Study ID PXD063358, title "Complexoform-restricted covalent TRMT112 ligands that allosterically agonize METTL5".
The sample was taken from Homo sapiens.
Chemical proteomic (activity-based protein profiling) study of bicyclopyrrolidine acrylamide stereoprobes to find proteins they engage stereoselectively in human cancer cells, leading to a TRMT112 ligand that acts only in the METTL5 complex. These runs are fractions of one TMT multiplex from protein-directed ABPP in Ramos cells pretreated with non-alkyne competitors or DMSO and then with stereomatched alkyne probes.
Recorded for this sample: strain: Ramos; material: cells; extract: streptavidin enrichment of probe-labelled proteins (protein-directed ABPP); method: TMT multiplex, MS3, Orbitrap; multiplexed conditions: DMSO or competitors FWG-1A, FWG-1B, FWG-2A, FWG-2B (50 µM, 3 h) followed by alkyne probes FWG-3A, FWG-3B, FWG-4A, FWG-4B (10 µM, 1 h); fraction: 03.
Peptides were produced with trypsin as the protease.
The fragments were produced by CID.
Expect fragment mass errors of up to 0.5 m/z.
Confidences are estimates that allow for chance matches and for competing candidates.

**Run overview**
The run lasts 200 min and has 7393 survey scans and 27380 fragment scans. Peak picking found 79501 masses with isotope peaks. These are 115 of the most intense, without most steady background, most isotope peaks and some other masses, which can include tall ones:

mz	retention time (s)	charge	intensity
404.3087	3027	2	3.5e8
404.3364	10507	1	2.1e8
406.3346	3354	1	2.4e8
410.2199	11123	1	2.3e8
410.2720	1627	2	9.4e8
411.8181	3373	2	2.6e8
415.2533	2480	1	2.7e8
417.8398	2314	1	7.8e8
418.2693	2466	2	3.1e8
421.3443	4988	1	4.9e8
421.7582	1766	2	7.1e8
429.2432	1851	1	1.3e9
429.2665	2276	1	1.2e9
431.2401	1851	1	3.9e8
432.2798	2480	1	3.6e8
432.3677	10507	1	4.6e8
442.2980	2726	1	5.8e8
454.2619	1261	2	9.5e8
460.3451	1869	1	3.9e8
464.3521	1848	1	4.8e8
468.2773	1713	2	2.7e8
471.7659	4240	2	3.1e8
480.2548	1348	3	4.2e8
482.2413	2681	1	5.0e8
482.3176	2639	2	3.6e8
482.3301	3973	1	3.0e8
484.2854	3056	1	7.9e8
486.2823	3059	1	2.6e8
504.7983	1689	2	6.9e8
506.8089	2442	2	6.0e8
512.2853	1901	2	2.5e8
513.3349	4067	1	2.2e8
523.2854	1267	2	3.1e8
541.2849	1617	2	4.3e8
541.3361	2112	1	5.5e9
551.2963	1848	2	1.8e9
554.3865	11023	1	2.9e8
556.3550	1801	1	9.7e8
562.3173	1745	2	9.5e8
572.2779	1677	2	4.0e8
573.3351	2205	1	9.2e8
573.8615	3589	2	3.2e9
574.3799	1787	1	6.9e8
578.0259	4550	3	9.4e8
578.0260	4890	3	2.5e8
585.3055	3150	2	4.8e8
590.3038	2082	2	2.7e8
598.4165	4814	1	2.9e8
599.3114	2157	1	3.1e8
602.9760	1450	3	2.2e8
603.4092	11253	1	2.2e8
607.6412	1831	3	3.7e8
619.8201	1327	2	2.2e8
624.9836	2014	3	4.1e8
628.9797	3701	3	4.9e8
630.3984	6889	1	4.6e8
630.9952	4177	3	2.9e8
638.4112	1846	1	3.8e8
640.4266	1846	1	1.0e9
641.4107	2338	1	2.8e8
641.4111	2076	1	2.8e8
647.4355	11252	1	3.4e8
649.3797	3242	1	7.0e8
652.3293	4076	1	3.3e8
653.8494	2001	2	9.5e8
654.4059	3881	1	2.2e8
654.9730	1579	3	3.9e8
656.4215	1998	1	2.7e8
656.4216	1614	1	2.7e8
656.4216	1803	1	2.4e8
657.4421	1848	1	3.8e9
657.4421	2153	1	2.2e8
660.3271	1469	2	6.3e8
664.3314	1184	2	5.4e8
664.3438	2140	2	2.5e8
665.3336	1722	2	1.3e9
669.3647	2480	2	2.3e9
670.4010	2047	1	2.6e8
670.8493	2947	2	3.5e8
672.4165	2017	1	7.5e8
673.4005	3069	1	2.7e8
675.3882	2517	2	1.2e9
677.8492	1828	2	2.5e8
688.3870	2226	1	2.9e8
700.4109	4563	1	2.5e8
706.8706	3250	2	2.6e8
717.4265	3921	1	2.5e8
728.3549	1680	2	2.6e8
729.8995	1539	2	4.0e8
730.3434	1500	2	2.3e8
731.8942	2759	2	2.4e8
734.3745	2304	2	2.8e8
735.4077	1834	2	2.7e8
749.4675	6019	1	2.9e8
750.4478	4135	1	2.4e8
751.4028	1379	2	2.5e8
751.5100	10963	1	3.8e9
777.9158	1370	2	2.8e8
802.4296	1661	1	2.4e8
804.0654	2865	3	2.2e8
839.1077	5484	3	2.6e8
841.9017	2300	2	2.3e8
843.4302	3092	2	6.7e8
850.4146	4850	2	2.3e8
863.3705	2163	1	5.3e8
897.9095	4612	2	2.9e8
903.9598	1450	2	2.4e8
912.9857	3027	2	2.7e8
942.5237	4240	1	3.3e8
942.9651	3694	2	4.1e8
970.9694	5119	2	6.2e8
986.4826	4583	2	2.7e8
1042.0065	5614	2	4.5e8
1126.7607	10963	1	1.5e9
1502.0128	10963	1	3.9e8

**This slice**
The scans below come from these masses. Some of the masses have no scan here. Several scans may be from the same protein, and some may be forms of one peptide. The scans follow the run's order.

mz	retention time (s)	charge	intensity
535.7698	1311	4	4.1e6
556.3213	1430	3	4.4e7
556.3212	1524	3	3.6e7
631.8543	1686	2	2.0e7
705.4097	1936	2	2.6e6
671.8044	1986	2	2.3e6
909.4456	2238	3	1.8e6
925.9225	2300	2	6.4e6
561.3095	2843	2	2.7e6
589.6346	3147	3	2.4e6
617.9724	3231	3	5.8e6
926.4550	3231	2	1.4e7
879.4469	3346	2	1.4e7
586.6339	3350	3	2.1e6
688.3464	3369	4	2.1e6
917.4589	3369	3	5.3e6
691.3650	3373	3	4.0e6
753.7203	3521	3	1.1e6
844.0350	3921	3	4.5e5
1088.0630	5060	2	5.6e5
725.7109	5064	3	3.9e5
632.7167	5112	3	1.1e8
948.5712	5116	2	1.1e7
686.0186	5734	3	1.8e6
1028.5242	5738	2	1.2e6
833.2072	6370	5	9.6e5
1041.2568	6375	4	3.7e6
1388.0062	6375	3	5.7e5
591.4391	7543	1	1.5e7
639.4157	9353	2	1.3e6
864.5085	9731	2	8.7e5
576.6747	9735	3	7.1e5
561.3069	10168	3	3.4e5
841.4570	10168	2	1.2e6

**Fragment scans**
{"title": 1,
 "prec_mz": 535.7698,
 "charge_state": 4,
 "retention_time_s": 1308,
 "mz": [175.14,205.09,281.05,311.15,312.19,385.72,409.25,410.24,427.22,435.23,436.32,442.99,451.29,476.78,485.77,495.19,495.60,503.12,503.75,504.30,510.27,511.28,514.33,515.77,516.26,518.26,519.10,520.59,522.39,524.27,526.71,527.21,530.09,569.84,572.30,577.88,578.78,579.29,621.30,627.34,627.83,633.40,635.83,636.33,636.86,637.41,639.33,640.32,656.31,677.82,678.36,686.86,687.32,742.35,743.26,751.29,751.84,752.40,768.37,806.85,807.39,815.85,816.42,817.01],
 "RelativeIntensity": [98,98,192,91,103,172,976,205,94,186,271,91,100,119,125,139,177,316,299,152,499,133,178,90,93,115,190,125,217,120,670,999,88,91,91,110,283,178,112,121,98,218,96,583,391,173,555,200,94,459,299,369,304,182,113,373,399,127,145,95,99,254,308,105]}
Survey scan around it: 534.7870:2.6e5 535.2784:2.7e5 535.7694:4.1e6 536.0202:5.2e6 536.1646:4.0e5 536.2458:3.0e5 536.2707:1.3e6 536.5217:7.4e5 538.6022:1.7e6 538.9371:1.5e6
Proposed peptides: {"(tmtpro)-AASVHTVGEDTEETPHR": 0.99}
Marked peaks: 175.14 = y1, 312.19 = y2, 409.25 = y3, 510.27 = y4, 639.33 = y5, 768.37 = y6, 633.40 = b4, 436.32 = b6^2+, 485.77 = b7^2+, 514.33 = b8^2+, 578.78 = b9^2+, 636.33 = b10^2+, 686.86 = b11^2+, 751.84 = b12^2+, 815.85 = b13^2+, 621.30 = y5-H2O, 410.24 = y3 isotope, 511.28 = y4 isotope, 640.32 = y5 isotope

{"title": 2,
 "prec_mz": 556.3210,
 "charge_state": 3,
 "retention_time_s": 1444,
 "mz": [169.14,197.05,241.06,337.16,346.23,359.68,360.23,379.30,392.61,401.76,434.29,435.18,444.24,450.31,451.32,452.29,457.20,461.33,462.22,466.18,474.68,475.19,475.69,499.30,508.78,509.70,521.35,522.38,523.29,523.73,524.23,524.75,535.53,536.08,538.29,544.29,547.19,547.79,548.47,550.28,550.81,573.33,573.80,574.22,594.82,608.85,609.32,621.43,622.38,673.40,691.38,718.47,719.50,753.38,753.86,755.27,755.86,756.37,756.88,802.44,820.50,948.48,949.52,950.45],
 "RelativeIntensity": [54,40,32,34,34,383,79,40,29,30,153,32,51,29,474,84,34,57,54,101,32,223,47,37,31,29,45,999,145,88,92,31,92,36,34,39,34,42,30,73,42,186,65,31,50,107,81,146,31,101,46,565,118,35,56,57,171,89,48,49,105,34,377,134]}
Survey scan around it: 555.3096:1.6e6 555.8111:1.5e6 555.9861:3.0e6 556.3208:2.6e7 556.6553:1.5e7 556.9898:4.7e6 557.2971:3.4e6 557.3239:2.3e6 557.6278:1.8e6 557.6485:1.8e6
Proposed peptides: {"EK(tmtpro)EEEPVAK(tmtpro)": 0.99}
Marked peaks: 451.32 = y1, 522.38 = y2, 621.43 = y3, 718.47 = y4, 359.68 = y4^2+, 691.38 = b3, 346.23 = b3^2+, 820.50 = b4, 949.52 = b5, 475.19 = b5^2+, 523.73 = b6^2+, 573.33 = b7^2+, 608.85 = b8^2+, 434.29 = y1-NH3, 673.40 = b3-H2O, 802.44 = b4-H2O, 466.18 = b5-H2O^2+, 435.18 = y1-NH3 isotope, 452.29 = y1 isotope, 523.29 = y2 isotope, 622.38 = y3 isotope, 719.50 = y4 isotope, 950.45 = b5 isotope

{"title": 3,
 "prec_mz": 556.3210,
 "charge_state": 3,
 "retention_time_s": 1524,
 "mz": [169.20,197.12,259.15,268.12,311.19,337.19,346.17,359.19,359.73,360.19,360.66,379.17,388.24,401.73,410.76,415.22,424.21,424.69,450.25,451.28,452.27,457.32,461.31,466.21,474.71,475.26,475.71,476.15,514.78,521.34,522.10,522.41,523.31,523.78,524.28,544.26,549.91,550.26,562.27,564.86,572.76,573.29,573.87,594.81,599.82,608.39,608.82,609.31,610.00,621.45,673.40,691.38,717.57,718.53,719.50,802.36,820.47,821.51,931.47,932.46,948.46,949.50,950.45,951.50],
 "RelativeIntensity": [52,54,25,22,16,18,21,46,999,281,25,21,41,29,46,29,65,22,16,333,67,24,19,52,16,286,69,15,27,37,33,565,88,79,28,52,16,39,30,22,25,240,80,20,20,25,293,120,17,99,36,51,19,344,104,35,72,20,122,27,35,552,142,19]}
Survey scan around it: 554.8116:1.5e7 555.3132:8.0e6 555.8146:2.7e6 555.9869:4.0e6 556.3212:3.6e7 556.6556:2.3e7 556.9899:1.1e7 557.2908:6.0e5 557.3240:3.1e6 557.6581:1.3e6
Same precursor as scan 2. The peaks in common include scan 2's b6^2+, b7^2+, b8^2+, y1, y2, y3, y4 and y4^2+.
Proposed peptides: {"EK(tmtpro)EEEPVAK(tmtpro)": 0.99}
Marked peaks: 451.28 = y1, 522.41 = y2, 621.45 = y3, 718.53 = y4, 359.73 = y4^2+, 424.21 = y5^2+, 691.38 = b3, 820.47 = b4, 410.76 = b4^2+, 949.50 = b5, 475.26 = b5^2+, 523.78 = b6^2+, 573.29 = b7^2+, 608.82 = b8^2+, 673.40 = b3-H2O, 931.47 = b5-H2O, 452.27 = y1 isotope, 523.31 = y2 isotope, 719.50 = y4 isotope, 821.51 = b4 isotope, 950.45 = b5 isotope

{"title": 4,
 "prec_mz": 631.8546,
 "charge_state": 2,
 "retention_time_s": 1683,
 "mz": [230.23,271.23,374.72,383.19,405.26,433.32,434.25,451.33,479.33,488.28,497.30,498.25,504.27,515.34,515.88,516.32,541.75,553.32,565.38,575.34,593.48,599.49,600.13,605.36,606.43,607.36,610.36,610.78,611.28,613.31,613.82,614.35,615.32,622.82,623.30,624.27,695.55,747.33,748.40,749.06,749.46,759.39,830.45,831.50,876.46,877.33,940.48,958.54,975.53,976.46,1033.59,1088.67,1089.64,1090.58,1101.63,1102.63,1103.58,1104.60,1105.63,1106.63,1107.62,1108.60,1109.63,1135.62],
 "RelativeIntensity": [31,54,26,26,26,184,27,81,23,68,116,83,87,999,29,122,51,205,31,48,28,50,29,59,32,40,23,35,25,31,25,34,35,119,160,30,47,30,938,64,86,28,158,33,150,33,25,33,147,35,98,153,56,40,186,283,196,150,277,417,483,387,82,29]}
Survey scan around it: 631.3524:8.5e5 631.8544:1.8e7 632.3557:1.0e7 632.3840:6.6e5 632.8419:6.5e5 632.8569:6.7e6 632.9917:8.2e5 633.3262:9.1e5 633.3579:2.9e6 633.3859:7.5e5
Proposed peptides: {"(tmtpro)-QAEDQVLR": 0.99}
Marked peaks: 515.34 = y4, 759.39 = y6, 830.45 = y7, 433.32 = b1, 504.27 = b2, 748.40 = b4, 876.46 = b5, 975.53 = b6, 1088.67 = b7, 271.23 = y2-NH3, 497.30 = y4-H2O, 613.31 = y5-NH3, 615.32 = b3-H2O, 958.54 = b6-NH3, 405.26 = a1, 605.36 = a3, 622.82 = precursor-H2O^2+, 434.25 = b1 isotope, 831.50 = y7 isotope, 877.33 = b5 isotope, 976.46 = b6 isotope, 1089.64 = b7 isotope

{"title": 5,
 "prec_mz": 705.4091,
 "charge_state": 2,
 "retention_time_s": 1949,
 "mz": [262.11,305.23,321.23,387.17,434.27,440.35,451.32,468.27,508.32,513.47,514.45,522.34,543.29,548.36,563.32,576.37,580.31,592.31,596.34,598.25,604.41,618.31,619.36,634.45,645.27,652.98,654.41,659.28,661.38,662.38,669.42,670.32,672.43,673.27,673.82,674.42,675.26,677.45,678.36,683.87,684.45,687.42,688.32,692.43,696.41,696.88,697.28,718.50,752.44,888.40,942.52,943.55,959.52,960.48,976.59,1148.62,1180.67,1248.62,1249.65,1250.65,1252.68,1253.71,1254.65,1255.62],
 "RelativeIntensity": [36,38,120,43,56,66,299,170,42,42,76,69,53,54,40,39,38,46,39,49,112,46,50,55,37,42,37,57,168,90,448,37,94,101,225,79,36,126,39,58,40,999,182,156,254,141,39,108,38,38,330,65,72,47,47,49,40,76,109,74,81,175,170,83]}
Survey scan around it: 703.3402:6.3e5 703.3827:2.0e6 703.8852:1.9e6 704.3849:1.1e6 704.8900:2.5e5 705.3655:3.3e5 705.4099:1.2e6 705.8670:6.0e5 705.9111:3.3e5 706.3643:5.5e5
Compared with scan 2, this peptide measures about 257.14 Da lighter. The peaks in common include scan 2's y1, y2 and y4. Moved by the same mass: scan 2's b4 to 563.32 (b2 here), b5 to 692.43 (b3 here).
Proposed peptides: {"(tmtpro)-EEEPVAK(tmtpro)": 0.95}
Marked peaks: 451.32 = y1, 522.34 = y2, 718.50 = y4, 976.59 = y6, 563.32 = b2, 692.43 = b3, 888.40 = b5, 604.41 = y3-NH3, 696.41 = precursor-H2O^2+

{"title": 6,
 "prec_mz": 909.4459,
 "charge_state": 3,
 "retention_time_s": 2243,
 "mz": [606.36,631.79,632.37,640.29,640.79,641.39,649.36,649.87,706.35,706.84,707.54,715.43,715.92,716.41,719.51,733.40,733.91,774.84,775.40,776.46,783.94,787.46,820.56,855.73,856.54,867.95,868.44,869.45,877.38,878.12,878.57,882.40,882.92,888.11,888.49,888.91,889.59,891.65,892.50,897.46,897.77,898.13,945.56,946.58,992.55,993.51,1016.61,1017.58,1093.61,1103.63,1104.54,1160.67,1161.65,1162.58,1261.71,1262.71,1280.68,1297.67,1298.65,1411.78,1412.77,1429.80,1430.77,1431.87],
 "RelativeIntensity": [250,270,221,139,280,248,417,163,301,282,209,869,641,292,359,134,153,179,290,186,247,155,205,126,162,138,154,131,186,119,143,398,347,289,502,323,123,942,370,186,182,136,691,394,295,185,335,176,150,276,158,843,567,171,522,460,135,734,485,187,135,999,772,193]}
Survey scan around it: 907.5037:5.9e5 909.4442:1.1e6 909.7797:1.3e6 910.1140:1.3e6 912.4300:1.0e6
Proposed peptides: {"NNDK(tmtpro)TDTGM(ox)PATGSAGTQEELLR": 0.99}
Marked peaks: 787.46 = y6, 888.49 = y7, 945.56 = y8, 1016.61 = y9, 1103.63 = y10, 1160.67 = y11, 1261.71 = y12, 1429.80 = y14, 715.43 = y14^2+, 867.95 = y17^2+, 877.38 = b5, 992.55 = b6, 1093.61 = b7, 1297.67 = b9, 649.36 = b9^2+, 733.40 = b11^2+, 783.94 = b12^2+, 891.65 = b15^2+, 641.39 = y5-H2O, 1411.78 = y14-H2O, 1280.68 = b9-NH3, 946.58 = y8 isotope, 993.51 = b6 isotope, 1017.58 = y9 isotope, 1104.54 = y10 isotope, 1161.65 = y11 isotope, 1262.71 = y12 isotope, 1298.65 = b9 isotope, 1412.77 = y14-H2O isotope, 1430.77 = y14 isotope

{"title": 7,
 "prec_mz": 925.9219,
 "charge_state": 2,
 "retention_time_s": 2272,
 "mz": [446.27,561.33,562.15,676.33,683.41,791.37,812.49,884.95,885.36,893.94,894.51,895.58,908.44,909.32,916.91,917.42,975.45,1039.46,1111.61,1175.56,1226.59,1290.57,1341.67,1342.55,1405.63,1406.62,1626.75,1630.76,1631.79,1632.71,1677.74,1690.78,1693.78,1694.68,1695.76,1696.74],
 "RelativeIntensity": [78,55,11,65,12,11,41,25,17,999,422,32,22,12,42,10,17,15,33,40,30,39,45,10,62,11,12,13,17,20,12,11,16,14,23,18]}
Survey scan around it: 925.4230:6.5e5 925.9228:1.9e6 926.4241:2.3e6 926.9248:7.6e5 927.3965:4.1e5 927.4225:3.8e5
Proposed peptides: {"(tmtpro)-GSSFEM(ox)TDDDSAIR": 0.90}
Marked peaks: 446.27 = y4, 561.33 = y5, 676.33 = y6, 683.41 = b4, 812.49 = b5, 1175.56 = b8, 1290.57 = b9, 1405.63 = b10, 916.91 = precursor-H2O^2+, 562.15 = y5 isotope, 1406.62 = b10 isotope

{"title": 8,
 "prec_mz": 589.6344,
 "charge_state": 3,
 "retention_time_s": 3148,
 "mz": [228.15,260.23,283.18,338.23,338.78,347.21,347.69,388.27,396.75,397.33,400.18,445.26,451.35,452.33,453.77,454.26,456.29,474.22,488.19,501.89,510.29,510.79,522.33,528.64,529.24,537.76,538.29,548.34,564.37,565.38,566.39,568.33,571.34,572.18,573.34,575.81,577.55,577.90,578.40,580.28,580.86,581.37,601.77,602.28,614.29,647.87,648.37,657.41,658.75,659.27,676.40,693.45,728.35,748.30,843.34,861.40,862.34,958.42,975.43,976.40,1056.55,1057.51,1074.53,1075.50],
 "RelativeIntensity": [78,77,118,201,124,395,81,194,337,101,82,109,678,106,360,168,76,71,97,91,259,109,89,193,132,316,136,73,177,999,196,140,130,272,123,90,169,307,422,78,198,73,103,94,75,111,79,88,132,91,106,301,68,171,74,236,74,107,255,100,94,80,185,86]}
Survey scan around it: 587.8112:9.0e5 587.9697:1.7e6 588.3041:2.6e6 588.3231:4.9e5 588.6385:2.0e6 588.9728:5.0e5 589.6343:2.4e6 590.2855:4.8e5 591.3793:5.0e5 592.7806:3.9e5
Proposed peptides: {"EVDEQM(ox)LNVQNK(tmtpro)": 0.99}
Marked peaks: 451.35 = y1, 565.38 = y2, 283.18 = y2^2+, 693.45 = y3, 347.21 = y3^2+, 396.75 = y4^2+, 453.77 = y5^2+, 510.29 = y6^2+, 647.87 = y8^2+, 748.30 = b6, 861.40 = b7, 975.43 = b8, 488.19 = b8^2+, 1074.53 = b9, 537.76 = b9^2+, 601.77 = b10^2+, 658.75 = b11^2+, 548.34 = y2-NH3, 676.40 = y3-NH3, 843.34 = b7-H2O, 445.26 = a4, 452.33 = y1 isotope, 566.39 = y2 isotope, 862.34 = b7 isotope, 976.40 = b8 isotope, 1075.50 = b9 isotope

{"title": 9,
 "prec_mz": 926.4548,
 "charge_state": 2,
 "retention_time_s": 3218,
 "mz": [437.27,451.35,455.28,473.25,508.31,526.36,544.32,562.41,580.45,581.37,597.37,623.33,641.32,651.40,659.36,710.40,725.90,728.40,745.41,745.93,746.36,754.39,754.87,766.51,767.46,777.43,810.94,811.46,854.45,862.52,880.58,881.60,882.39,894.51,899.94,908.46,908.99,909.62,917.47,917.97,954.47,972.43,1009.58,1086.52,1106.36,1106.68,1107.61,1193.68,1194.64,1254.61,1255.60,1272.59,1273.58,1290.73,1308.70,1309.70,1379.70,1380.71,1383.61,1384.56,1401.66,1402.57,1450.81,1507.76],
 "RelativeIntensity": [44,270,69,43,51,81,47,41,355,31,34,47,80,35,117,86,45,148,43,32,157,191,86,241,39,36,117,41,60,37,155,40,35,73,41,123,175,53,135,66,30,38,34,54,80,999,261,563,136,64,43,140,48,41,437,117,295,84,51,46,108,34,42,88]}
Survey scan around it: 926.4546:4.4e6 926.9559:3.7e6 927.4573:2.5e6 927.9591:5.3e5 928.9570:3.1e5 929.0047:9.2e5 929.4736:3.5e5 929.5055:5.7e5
Proposed peptides: {"SGSIGAADSPENWEK(tmtpro)": 0.99}
Marked peaks: 451.35 = y1, 580.45 = y2, 766.51 = y3, 880.58 = y4, 1009.58 = y5, 1106.68 = y6, 1193.68 = y7, 597.37 = y7^2+, 1308.70 = y8, 1379.70 = y9, 1450.81 = y10, 725.90 = y10^2+, 1507.76 = y11, 754.39 = y11^2+, 810.94 = y12^2+, 854.45 = y13^2+, 473.25 = b6, 544.32 = b7, 659.36 = b8, 746.36 = b9, 972.43 = b11, 1086.52 = b12, 1272.59 = b13, 1401.66 = b14, 562.41 = y2-H2O, 862.52 = y4-H2O, 1290.73 = y8-H2O, 455.28 = b6-H2O, 526.36 = b7-H2O, 641.32 = b8-H2O, 728.40 = b9-H2O, 954.47 = b11-H2O, 1254.61 = b13-H2O, 1383.61 = b14-H2O, 917.47 = precursor-H2O^2+, 581.37 = y2 isotope, 767.46 = y3 isotope, 881.60 = y4 isotope, 1107.61 = y6 isotope, 1194.64 = y7 isotope, 1273.58 = b13 isotope, 1309.70 = y8 isotope, 1380.71 = y9 isotope, 1402.57 = b14 isotope

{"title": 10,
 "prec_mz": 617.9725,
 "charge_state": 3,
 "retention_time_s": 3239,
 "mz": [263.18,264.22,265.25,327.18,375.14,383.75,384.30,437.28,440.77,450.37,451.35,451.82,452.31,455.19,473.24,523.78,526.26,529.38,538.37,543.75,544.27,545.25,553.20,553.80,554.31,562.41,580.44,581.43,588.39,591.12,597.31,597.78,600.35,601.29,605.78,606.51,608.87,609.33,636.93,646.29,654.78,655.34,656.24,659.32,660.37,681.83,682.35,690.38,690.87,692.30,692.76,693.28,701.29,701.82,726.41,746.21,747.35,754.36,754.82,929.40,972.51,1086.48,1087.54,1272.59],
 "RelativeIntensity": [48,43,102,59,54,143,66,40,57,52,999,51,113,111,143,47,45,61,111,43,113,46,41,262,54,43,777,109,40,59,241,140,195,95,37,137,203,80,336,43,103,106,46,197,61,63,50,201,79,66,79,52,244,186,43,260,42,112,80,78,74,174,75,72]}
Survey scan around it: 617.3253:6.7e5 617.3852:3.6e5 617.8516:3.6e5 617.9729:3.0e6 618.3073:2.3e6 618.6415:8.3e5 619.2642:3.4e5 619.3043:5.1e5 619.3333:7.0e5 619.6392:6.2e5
The same neutral mass as scan 9, at another charge and at about the same time. Recurring here: scan 9's b8, b11, b12, b13, y1, y2, y7^2+ and y11^2+.
Proposed peptides: {"SGSIGAADSPENWEK(tmtpro)": 0.99}
Marked peaks: 451.35 = y1, 580.44 = y2, 383.75 = y3^2+, 440.77 = y4^2+, 553.80 = y6^2+, 597.31 = y7^2+, 654.78 = y8^2+, 690.38 = y9^2+, 754.36 = y11^2+, 473.24 = b6, 544.27 = b7, 659.32 = b8, 972.51 = b11, 1086.48 = b12, 543.75 = b12^2+, 1272.59 = b13, 636.93 = b13^2+, 701.29 = b14^2+, 562.41 = y2-H2O, 588.39 = y7-H2O^2+, 327.18 = b4-H2O, 455.19 = b6-H2O, 526.26 = b7-H2O, 692.30 = b14-H2O^2+, 545.25 = b7 isotope, 581.43 = y2 isotope, 660.37 = b8 isotope, 1087.54 = b12 isotope

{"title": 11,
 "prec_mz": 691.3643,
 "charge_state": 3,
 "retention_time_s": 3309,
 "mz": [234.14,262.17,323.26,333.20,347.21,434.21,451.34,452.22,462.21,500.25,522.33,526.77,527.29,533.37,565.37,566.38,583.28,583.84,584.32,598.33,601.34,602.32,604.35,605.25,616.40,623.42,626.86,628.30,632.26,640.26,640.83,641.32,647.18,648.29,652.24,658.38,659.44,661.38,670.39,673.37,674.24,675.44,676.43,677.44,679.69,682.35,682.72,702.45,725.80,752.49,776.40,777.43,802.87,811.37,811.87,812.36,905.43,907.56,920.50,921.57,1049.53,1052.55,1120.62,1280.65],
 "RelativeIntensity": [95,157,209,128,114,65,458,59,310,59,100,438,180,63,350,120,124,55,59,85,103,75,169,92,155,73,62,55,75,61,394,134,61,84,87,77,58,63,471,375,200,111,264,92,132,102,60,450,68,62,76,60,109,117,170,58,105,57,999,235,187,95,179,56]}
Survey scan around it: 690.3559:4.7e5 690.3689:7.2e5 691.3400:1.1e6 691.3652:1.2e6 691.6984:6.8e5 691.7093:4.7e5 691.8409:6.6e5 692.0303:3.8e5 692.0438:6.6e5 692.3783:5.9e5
Relative to scan 8, the neutral mass is about 305.19 Da heavier. Shared peaks include that scan's y1, y2 and y3^2+. Shifted by that mass, divided by the ion's charge: scan 8's b8 to 1280.65, b8^2+ to 640.83.
Proposed peptides: {"(tmtpro)-EVDEQM(ox)LN(deam)VQNK(tmtpro)": 0.95}
Marked peaks: 451.34 = y1, 565.37 = y2, 347.21 = y3^2+, 907.56 = y5, 434.21 = b1, 533.37 = b2, 905.43 = b5, 1052.55 = b6, 526.77 = b6^2+, 583.28 = b7^2+, 1280.65 = b8, 640.83 = b8^2+, 676.43 = y3-NH3, 648.29 = b3 or y8^2+, 452.22 = y1 isotope, 566.38 = y2 isotope, 677.44 = y3-NH3 isotope

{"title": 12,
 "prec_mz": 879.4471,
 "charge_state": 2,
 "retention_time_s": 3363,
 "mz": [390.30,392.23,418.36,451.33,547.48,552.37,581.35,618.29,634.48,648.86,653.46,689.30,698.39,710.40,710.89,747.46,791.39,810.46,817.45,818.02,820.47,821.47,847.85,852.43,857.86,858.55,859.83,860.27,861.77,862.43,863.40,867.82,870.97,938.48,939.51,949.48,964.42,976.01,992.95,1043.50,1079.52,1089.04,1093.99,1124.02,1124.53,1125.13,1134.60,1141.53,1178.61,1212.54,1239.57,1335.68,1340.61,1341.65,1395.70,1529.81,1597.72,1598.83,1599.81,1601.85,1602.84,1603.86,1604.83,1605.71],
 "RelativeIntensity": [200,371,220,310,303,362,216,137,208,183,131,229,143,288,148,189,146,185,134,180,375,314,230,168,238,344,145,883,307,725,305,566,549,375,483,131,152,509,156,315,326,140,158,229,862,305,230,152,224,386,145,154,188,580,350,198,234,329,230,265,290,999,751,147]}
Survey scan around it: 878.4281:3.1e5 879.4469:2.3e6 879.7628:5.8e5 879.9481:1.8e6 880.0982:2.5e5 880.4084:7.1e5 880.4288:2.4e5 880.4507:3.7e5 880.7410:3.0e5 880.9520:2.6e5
Proposed peptides: {"(tmtpro)-LEASDEEVYTAAR": 0.90}
Marked peaks: 581.35 = y5, 938.48 = y8, 547.48 = b2, 618.29 = b3, 820.47 = b5, 949.48 = b6, 791.39 = y7-H2O, 390.30 = a1, 418.36 = b1 or y4, 1340.61 = y12 or b9

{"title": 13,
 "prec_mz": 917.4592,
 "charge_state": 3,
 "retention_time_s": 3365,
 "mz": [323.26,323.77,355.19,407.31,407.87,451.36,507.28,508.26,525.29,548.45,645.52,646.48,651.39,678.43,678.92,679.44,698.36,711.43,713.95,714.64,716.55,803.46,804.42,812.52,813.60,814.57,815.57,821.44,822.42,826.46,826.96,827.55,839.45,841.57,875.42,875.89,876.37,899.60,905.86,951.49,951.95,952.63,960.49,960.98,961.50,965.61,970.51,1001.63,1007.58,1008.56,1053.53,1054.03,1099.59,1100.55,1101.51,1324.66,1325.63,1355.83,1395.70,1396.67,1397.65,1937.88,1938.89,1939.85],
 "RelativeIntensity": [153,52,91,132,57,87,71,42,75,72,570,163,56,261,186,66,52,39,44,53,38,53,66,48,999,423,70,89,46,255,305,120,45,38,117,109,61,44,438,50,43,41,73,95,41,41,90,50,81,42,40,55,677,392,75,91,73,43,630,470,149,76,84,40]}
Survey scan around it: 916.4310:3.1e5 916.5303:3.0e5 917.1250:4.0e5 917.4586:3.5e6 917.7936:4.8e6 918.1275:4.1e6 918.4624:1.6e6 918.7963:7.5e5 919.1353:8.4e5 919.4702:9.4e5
Proposed peptides: {"(tmtpro)-YDEEEEPQAPQESTPAPPK(tmtpro)": 0.99}
Marked peaks: 451.36 = y1, 548.45 = y2, 645.52 = y3, 323.26 = y3^2+, 716.55 = y4, 813.60 = y5, 407.31 = y5^2+, 1001.63 = y7, 1355.83 = y10, 678.43 = y10^2+, 713.95 = y11^2+, 826.46 = y13^2+, 841.57 = b4, 970.51 = b5, 1099.59 = b6, 1324.66 = b8, 1395.70 = b9, 698.36 = b9^2+, 875.42 = b12^2+, 1937.88 = b14, 1053.53 = b16^2+, 960.49 = b14-H2O^2+, 646.48 = y3 isotope, 814.57 = y5 isotope, 1100.55 = b6 isotope, 1325.63 = b8 isotope, 1396.67 = b9 isotope, 1938.89 = b14 isotope

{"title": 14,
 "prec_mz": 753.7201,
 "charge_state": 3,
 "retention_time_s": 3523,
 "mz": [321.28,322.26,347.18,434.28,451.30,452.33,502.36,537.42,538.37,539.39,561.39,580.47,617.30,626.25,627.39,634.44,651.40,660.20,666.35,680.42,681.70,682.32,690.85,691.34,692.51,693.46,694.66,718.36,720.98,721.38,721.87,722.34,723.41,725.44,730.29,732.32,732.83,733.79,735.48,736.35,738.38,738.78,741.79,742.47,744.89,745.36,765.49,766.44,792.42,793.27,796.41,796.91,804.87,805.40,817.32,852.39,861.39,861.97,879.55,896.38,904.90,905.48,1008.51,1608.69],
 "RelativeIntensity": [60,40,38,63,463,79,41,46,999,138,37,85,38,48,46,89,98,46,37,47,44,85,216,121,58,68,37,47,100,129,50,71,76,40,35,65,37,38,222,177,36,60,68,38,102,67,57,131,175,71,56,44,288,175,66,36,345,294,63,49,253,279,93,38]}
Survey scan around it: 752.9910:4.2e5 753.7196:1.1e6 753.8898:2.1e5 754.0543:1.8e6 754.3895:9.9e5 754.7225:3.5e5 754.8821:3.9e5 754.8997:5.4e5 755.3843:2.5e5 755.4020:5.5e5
Proposed peptides: {"(tmtpro)-EAESASENEEIDISK(tmtpro)": 0.99}
Marked peaks: 451.30 = y1, 538.37 = y2, 651.40 = y3, 766.44 = y4, 879.55 = y5, 721.38 = b4, 792.42 = b5, 1608.69 = b12, 725.44 = y10-H2O^2+, 738.38 = b11-H2O^2+, 852.39 = b13-H2O^2+, 634.44 = y3-NH3 or b3, 690.85 = y9^2+ or b10^2+, 861.39 = b13^2+ or b6-H2O, 1008.51 = b7 or y6, 452.33 = y1 isotope, 539.39 = y2 isotope, 793.27 = b5 isotope

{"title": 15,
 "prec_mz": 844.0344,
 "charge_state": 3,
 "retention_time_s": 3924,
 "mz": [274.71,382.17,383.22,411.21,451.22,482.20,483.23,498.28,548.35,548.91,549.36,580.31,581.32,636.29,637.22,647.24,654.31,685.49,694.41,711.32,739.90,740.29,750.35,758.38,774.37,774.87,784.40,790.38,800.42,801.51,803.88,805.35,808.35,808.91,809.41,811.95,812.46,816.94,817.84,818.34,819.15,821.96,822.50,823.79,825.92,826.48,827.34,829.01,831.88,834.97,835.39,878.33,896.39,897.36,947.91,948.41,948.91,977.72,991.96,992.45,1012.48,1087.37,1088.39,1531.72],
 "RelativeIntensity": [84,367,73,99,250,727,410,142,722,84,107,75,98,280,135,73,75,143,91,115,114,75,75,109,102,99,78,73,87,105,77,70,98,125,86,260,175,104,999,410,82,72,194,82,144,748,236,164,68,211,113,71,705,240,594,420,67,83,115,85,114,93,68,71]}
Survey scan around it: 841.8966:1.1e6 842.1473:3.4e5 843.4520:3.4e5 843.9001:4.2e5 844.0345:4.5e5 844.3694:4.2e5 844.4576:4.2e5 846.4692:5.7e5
Proposed peptides: {"VEDYEPYPDDGM(ox)GYGDYPK(tmtpro)": 0.90}
Marked peaks: 451.22 = y1, 548.35 = y2, 274.71 = y2^2+, 711.32 = y3, 826.48 = y4, 654.31 = y9^2+, 817.84 = y12^2+, 947.91 = y14^2+, 1012.48 = y15^2+, 636.29 = b5, 896.39 = b7, 991.96 = b17^2+, 694.41 = y3-NH3, 808.91 = y12-H2O^2+, 878.33 = b7-H2O, 637.22 = b5 isotope, 827.34 = y4 isotope, 897.36 = b7 isotope

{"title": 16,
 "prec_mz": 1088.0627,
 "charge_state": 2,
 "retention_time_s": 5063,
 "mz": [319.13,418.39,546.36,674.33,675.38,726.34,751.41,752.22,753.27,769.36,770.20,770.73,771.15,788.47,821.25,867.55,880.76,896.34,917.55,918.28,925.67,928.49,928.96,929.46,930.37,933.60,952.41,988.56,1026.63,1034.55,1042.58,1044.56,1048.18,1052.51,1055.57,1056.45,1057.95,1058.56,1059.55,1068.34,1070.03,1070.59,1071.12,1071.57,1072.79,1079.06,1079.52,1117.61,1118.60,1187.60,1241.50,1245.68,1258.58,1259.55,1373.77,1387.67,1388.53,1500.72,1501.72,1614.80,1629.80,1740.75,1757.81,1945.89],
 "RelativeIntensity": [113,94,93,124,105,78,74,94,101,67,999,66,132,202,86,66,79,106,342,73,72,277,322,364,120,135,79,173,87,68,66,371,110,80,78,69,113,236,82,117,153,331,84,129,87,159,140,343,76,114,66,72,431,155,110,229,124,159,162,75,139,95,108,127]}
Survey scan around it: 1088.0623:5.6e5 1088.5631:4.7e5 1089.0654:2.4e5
Proposed peptides: {"(tmtpro)-LQELEAEQQQIQEER": 0.99}
Marked peaks: 674.33 = y5, 1058.56 = y8, 1187.60 = y9, 1258.58 = y10, 1387.67 = y11, 1500.72 = y12, 1629.80 = y13, 1757.81 = y14, 418.39 = b1, 546.36 = b2, 675.38 = b3, 788.47 = b4, 917.55 = b5, 988.56 = b6, 1117.61 = b7, 1245.68 = b8, 1373.77 = b9, 1501.72 = b10, 1614.80 = b11, 1241.50 = y10-NH3, 1740.75 = y14-NH3, 1079.06 = precursor-H2O^2+, 1059.55 = y8 isotope, 1118.60 = b7 isotope, 1259.55 = y10 isotope, 1388.53 = y11 isotope

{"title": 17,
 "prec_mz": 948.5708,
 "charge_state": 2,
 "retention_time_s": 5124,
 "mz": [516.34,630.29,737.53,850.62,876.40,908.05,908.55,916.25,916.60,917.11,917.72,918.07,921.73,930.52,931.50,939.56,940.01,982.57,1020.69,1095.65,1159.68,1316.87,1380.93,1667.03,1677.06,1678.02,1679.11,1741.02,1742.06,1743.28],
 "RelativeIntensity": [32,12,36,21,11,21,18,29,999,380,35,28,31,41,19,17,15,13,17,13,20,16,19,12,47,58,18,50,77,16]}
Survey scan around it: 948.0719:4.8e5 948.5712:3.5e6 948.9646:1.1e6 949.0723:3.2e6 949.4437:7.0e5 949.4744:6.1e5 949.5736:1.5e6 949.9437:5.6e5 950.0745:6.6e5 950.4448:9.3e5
Proposed peptides: {"(tmtpro)-K(tmtpro)LAVNM(ox)VPFPR": 0.90}
Marked peaks: 516.34 = y4, 1159.68 = y10, 737.53 = b1, 850.62 = b2, 921.73 = b3, 1380.93 = b7

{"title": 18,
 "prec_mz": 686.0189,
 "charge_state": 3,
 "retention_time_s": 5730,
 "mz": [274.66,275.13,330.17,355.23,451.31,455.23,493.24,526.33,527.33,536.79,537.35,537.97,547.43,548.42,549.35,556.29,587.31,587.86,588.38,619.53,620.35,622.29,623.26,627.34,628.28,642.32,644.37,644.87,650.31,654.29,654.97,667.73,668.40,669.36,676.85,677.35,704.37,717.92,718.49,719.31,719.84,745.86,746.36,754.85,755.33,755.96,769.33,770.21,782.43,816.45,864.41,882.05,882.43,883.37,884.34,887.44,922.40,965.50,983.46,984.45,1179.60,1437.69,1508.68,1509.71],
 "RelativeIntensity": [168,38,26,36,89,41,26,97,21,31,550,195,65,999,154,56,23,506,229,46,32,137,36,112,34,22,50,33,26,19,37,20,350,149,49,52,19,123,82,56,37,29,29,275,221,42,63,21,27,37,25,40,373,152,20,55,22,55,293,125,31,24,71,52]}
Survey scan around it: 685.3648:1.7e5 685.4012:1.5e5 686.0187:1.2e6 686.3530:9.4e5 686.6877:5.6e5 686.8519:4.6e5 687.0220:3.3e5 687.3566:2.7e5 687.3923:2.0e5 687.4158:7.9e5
Proposed peptides: {"AEEYEFLTPVEEAPK(tmtpro)": 0.99}
Marked peaks: 451.31 = y1, 548.42 = y2, 274.66 = y2^2+, 619.53 = y3, 537.35 = y7^2+, 587.86 = y8^2+, 644.37 = y9^2+, 717.92 = y10^2+, 782.43 = y11^2+, 330.17 = b3, 493.24 = b4, 622.29 = b5, 769.33 = b6, 882.43 = b7, 983.46 = b8, 1179.60 = b10, 654.97 = b11^2+, 1437.69 = b12, 1508.68 = b13, 754.85 = b13^2+, 965.50 = b8-H2O, 745.86 = b13-H2O^2+, 549.35 = y2 isotope, 623.26 = b5 isotope, 770.21 = b6 isotope, 883.37 = b7 isotope, 984.45 = b8 isotope, 1509.71 = b13 isotope

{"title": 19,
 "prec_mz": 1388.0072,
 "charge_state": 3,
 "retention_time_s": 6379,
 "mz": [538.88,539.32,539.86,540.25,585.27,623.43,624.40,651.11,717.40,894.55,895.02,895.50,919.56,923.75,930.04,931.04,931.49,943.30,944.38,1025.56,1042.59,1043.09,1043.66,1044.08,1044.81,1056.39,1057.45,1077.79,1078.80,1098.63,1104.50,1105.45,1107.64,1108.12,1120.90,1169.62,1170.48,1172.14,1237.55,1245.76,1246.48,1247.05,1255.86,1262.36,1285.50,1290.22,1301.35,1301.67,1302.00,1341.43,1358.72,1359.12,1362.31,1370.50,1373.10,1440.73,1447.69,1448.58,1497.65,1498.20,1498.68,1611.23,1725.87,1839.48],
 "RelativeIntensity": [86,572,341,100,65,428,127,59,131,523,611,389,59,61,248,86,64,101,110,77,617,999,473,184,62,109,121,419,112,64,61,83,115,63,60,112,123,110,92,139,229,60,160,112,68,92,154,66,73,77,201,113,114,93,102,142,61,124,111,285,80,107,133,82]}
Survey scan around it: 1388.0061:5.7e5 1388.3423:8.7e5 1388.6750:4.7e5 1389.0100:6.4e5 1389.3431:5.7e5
Proposed peptides: {"(ac)-AEQDVENDLLDYDEEEEPQAPQESTPAPPK(tmtpro)K(tmtpro)": 0.90}
Marked peaks: 1077.79 = y4, 539.32 = y4^2+, 1245.76 = y6, 623.43 = y6^2+, 717.40 = y8^2+, 895.02 = y11^2+, 930.04 = y12^2+, 1043.09 = y14^2+, 1172.14 = y16^2+, 1497.65 = y21^2+, 585.27 = b5, 943.30 = b8, 1056.39 = b9, 1169.62 = b10, 1447.69 = b12, 1078.80 = y4 isotope

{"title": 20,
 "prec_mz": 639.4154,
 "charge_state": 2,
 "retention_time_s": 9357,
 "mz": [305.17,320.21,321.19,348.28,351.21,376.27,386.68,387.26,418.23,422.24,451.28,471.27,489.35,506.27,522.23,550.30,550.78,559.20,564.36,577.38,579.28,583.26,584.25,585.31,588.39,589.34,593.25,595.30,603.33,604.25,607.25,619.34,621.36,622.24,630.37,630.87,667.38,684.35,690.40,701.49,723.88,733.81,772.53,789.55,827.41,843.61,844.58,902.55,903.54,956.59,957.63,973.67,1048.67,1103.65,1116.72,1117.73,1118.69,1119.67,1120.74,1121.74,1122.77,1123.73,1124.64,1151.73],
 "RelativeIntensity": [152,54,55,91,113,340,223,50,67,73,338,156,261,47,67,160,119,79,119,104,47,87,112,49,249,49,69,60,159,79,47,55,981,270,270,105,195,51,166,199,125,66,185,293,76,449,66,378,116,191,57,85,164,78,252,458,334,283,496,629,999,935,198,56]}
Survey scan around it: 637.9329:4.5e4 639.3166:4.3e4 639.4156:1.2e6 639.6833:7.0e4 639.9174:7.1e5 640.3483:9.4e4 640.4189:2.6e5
Proposed peptides: {"(tmtpro)-AIVLAAIFR": 0.99}
Marked peaks: 506.27 = y4, 577.38 = y5, 690.40 = y6, 789.55 = y7, 902.55 = y8, 376.27 = b1, 489.35 = b2, 588.39 = b3, 701.49 = b4, 772.53 = b5, 843.61 = b6, 956.59 = b7, 1103.65 = b8, 305.17 = y2-NH3, 418.23 = y3-NH3, 471.27 = b2-H2O, 348.28 = a1, 630.37 = precursor-H2O^2+, 589.34 = b3 isotope, 844.58 = b6 isotope, 903.54 = y8 isotope, 957.63 = b7 isotope

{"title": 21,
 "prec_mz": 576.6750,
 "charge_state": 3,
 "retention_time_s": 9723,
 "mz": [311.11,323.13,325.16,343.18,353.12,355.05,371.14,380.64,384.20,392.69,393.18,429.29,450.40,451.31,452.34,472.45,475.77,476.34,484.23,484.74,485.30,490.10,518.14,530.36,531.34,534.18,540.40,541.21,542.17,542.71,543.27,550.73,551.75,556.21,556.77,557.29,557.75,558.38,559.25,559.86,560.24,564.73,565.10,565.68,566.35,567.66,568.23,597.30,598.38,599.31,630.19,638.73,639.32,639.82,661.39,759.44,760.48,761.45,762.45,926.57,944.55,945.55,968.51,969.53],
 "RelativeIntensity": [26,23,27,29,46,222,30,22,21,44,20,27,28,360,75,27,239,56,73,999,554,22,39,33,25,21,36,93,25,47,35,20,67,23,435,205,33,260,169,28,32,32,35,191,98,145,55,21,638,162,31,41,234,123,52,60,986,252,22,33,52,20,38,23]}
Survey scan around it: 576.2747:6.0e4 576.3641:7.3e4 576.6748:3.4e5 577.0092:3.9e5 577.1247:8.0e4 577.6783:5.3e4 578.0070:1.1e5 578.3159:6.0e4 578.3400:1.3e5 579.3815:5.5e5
Proposed peptides: {"(tmtpro)-WGLVPSWFK(tmtpro)": 0.99}
Marked peaks: 451.31 = y1, 598.38 = y2, 968.51 = y5, 484.74 = y5^2+, 661.39 = b3, 760.48 = b4, 944.55 = b6, 565.68 = b7^2+, 639.32 = b8^2+, 475.77 = y5-H2O^2+, 556.77 = b7-H2O^2+, 452.34 = y1 isotope, 599.31 = y2 isotope, 761.45 = b4 isotope, 945.55 = b6 isotope, 969.53 = y5 isotope

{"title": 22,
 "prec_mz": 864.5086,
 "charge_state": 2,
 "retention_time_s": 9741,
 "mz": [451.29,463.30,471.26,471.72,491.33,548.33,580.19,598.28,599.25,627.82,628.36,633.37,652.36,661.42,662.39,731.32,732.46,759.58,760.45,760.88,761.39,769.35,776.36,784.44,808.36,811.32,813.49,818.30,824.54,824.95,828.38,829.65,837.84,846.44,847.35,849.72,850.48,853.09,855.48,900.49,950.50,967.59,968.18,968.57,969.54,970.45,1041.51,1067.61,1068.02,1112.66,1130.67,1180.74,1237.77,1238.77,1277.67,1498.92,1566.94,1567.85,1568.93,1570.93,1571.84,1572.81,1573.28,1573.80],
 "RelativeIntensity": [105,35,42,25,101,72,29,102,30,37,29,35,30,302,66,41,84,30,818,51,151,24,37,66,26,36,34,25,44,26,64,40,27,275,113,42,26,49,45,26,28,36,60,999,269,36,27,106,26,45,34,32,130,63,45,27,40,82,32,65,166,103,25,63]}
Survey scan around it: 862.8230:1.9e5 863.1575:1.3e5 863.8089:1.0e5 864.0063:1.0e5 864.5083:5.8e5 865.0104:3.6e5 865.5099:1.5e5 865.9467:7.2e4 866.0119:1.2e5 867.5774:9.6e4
Same neutral mass as scan 21, in a different charge state and at about the same time. Shared peaks include scan 21's b3, b4, y1, y2 and y5.
Proposed peptides: {"(tmtpro)-WGLVPSWFK(tmtpro)": 0.99}
Marked peaks: 451.29 = y1, 598.28 = y2, 784.44 = y3, 968.57 = y5, 1067.61 = y6, 1180.74 = y7, 1237.77 = y8, 491.33 = b1, 548.33 = b2, 661.42 = b3, 760.45 = b4, 1130.67 = b7, 1277.67 = b8, 950.50 = y5-H2O, 1112.66 = b7-H2O, 463.30 = a1, 633.37 = a3, 732.46 = a4, 855.48 = precursor-H2O^2+, 599.25 = y2 isotope, 662.39 = b3 isotope, 969.54 = y5 isotope, 1238.77 = y8 isotope

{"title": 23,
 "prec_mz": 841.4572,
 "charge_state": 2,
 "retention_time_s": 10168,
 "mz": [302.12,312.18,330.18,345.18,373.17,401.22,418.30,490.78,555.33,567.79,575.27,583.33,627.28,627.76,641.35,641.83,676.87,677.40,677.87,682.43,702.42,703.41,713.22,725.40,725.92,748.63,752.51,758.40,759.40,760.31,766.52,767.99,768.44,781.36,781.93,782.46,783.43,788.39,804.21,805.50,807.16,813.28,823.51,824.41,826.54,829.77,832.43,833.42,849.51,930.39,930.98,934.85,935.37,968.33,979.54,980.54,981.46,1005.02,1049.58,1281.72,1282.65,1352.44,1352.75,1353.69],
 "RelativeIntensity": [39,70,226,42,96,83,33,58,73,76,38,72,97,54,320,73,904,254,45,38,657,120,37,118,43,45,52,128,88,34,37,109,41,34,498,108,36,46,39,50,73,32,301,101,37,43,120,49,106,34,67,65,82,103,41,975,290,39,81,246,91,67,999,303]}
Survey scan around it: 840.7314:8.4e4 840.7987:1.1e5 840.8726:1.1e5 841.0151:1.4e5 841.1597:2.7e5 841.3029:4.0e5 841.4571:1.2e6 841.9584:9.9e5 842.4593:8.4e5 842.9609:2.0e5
Proposed peptides: {"(tmtpro)-LHFFMPGFAPLT": 0.99}
Marked peaks: 330.18 = y3, 401.22 = y4, 418.30 = b1, 555.33 = b2, 849.51 = b4, 1281.72 = b8, 641.35 = b8^2+, 1352.75 = b9, 676.87 = b9^2+, 725.40 = b10^2+, 781.93 = b11^2+, 312.18 = y3-H2O, 1049.58 = a6, 702.42 = y7 or b3, 980.54 = y9 or b5, 832.43 = precursor-H2O^2+, 1282.65 = b8 isotope, 1353.69 = b9 isotope

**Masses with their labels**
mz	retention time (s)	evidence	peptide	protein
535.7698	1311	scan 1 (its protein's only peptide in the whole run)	(tmtpro)-AASVHTVGEDTEETPHR	POP1 (rests on one peptide)
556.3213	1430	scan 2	EK(tmtpro)EEEPVAK(tmtpro)	HMCES
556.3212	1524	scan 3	EK(tmtpro)EEEPVAK(tmtpro)	HMCES
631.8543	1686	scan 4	(tmtpro)-QAEDQVLR	MICAL1
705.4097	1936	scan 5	(tmtpro)-EEEPVAK(tmtpro)	HMCES
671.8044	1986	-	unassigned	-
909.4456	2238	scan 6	NNDK(tmtpro)TDTGM(ox)PATGSAGTQEELLR	MICAL1
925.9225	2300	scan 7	(tmtpro)-GSSFEM(ox)TDDDSAIR	DHX30 (or a close relative)
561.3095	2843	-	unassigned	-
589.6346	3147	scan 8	EVDEQM(ox)LNVQNK(tmtpro)	TUBB (or a close relative)
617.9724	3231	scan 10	SGSIGAADSPENWEK(tmtpro)	HMCES
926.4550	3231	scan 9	SGSIGAADSPENWEK(tmtpro)	HMCES
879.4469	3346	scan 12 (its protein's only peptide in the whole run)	(tmtpro)-LEASDEEVYTAAR	ABCB8 (rests on one peptide)
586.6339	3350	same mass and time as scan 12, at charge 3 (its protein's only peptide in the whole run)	(tmtpro)-LEASDEEVYTAAR	ABCB8 (rests on one peptide)
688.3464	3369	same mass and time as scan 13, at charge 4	(tmtpro)-YDEEEEPQAPQESTPAPPK(tmtpro)	DDX39A
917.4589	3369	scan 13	(tmtpro)-YDEEEEPQAPQESTPAPPK(tmtpro)	DDX39A
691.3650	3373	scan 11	(tmtpro)-EVDEQM(ox)LN(deam)VQNK(tmtpro)	TUBB (or a close relative)
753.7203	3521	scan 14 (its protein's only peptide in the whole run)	(tmtpro)-EAESASENEEIDISK(tmtpro)	FRYL (rests on one peptide)
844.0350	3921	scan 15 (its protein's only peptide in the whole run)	VEDYEPYPDDGM(ox)GYGDYPK(tmtpro)	NDUFB8 (rests on one peptide)
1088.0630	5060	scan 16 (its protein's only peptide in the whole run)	(tmtpro)-LQELEAEQQQIQEER	AKAP9 (rests on one peptide)
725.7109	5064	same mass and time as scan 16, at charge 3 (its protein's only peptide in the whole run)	(tmtpro)-LQELEAEQQQIQEER	AKAP9 (rests on one peptide)
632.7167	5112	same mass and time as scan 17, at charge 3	(tmtpro)-K(tmtpro)LAVNM(ox)VPFPR	TUBB (or a close relative)
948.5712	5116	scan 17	(tmtpro)-K(tmtpro)LAVNM(ox)VPFPR	TUBB (or a close relative)
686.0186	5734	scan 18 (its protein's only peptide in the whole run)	AEEYEFLTPVEEAPK(tmtpro)	ARHGDIA (rests on one peptide)
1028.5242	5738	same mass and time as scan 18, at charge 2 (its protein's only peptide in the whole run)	AEEYEFLTPVEEAPK(tmtpro)	ARHGDIA (rests on one peptide)
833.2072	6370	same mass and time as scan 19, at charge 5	(ac)-AEQDVENDLLDYDEEEEPQAPQESTPAPPK(tmtpro)K(tmtpro)	DDX39A
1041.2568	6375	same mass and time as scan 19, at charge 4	(ac)-AEQDVENDLLDYDEEEEPQAPQESTPAPPK(tmtpro)K(tmtpro)	DDX39A
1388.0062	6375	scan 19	(ac)-AEQDVENDLLDYDEEEEPQAPQESTPAPPK(tmtpro)K(tmtpro)	DDX39A
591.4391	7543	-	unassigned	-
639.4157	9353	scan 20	(tmtpro)-AIVLAAIFR	DHX30 (or a close relative)
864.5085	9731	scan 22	(tmtpro)-WGLVPSWFK(tmtpro)	HMCES
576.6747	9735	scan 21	(tmtpro)-WGLVPSWFK(tmtpro)	HMCES
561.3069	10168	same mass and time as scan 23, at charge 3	(tmtpro)-LHFFMPGFAPLT	TUBB (or a close relative)
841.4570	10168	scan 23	(tmtpro)-LHFFMPGFAPLT	TUBB (or a close relative)

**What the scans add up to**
- Scans 2, 3, 5, 9, 10, 21 and 22: 4 peptides of Abasic site processing protein HMCES (HMCES, Q96FZ2). These scans cover residues 75-83, 152-166 and 341-349 of its 354 residues.
- Scans 4 and 6: 2 peptides of [F-actin]-monooxygenase MICAL1 (MICAL1, Q8TDZ2). These scans cover residues 494-516 and 1028-1035 of its 1067 residues.
- Scans 7 and 20: 2 peptides of Isoform 2 of ATP-dependent RNA helicase DHX30 (DHX30, Q7L2E3-2). These scans cover residues 252-265 and 914-922 of its 1222 residues. Each could also come from a close relative.
- Scans 8, 11, 17 and 23: 3 peptides of Tubulin beta chain (TUBB, P07437). These scans cover residues 252-274 and 325-336 of its 444 residues. Each could also come from a close relative.
- Scans 13 and 19: 2 peptides of ATP-dependent RNA helicase DDX39A (DDX39A, O00148). These scans cover residues 2-32 of its 427 residues.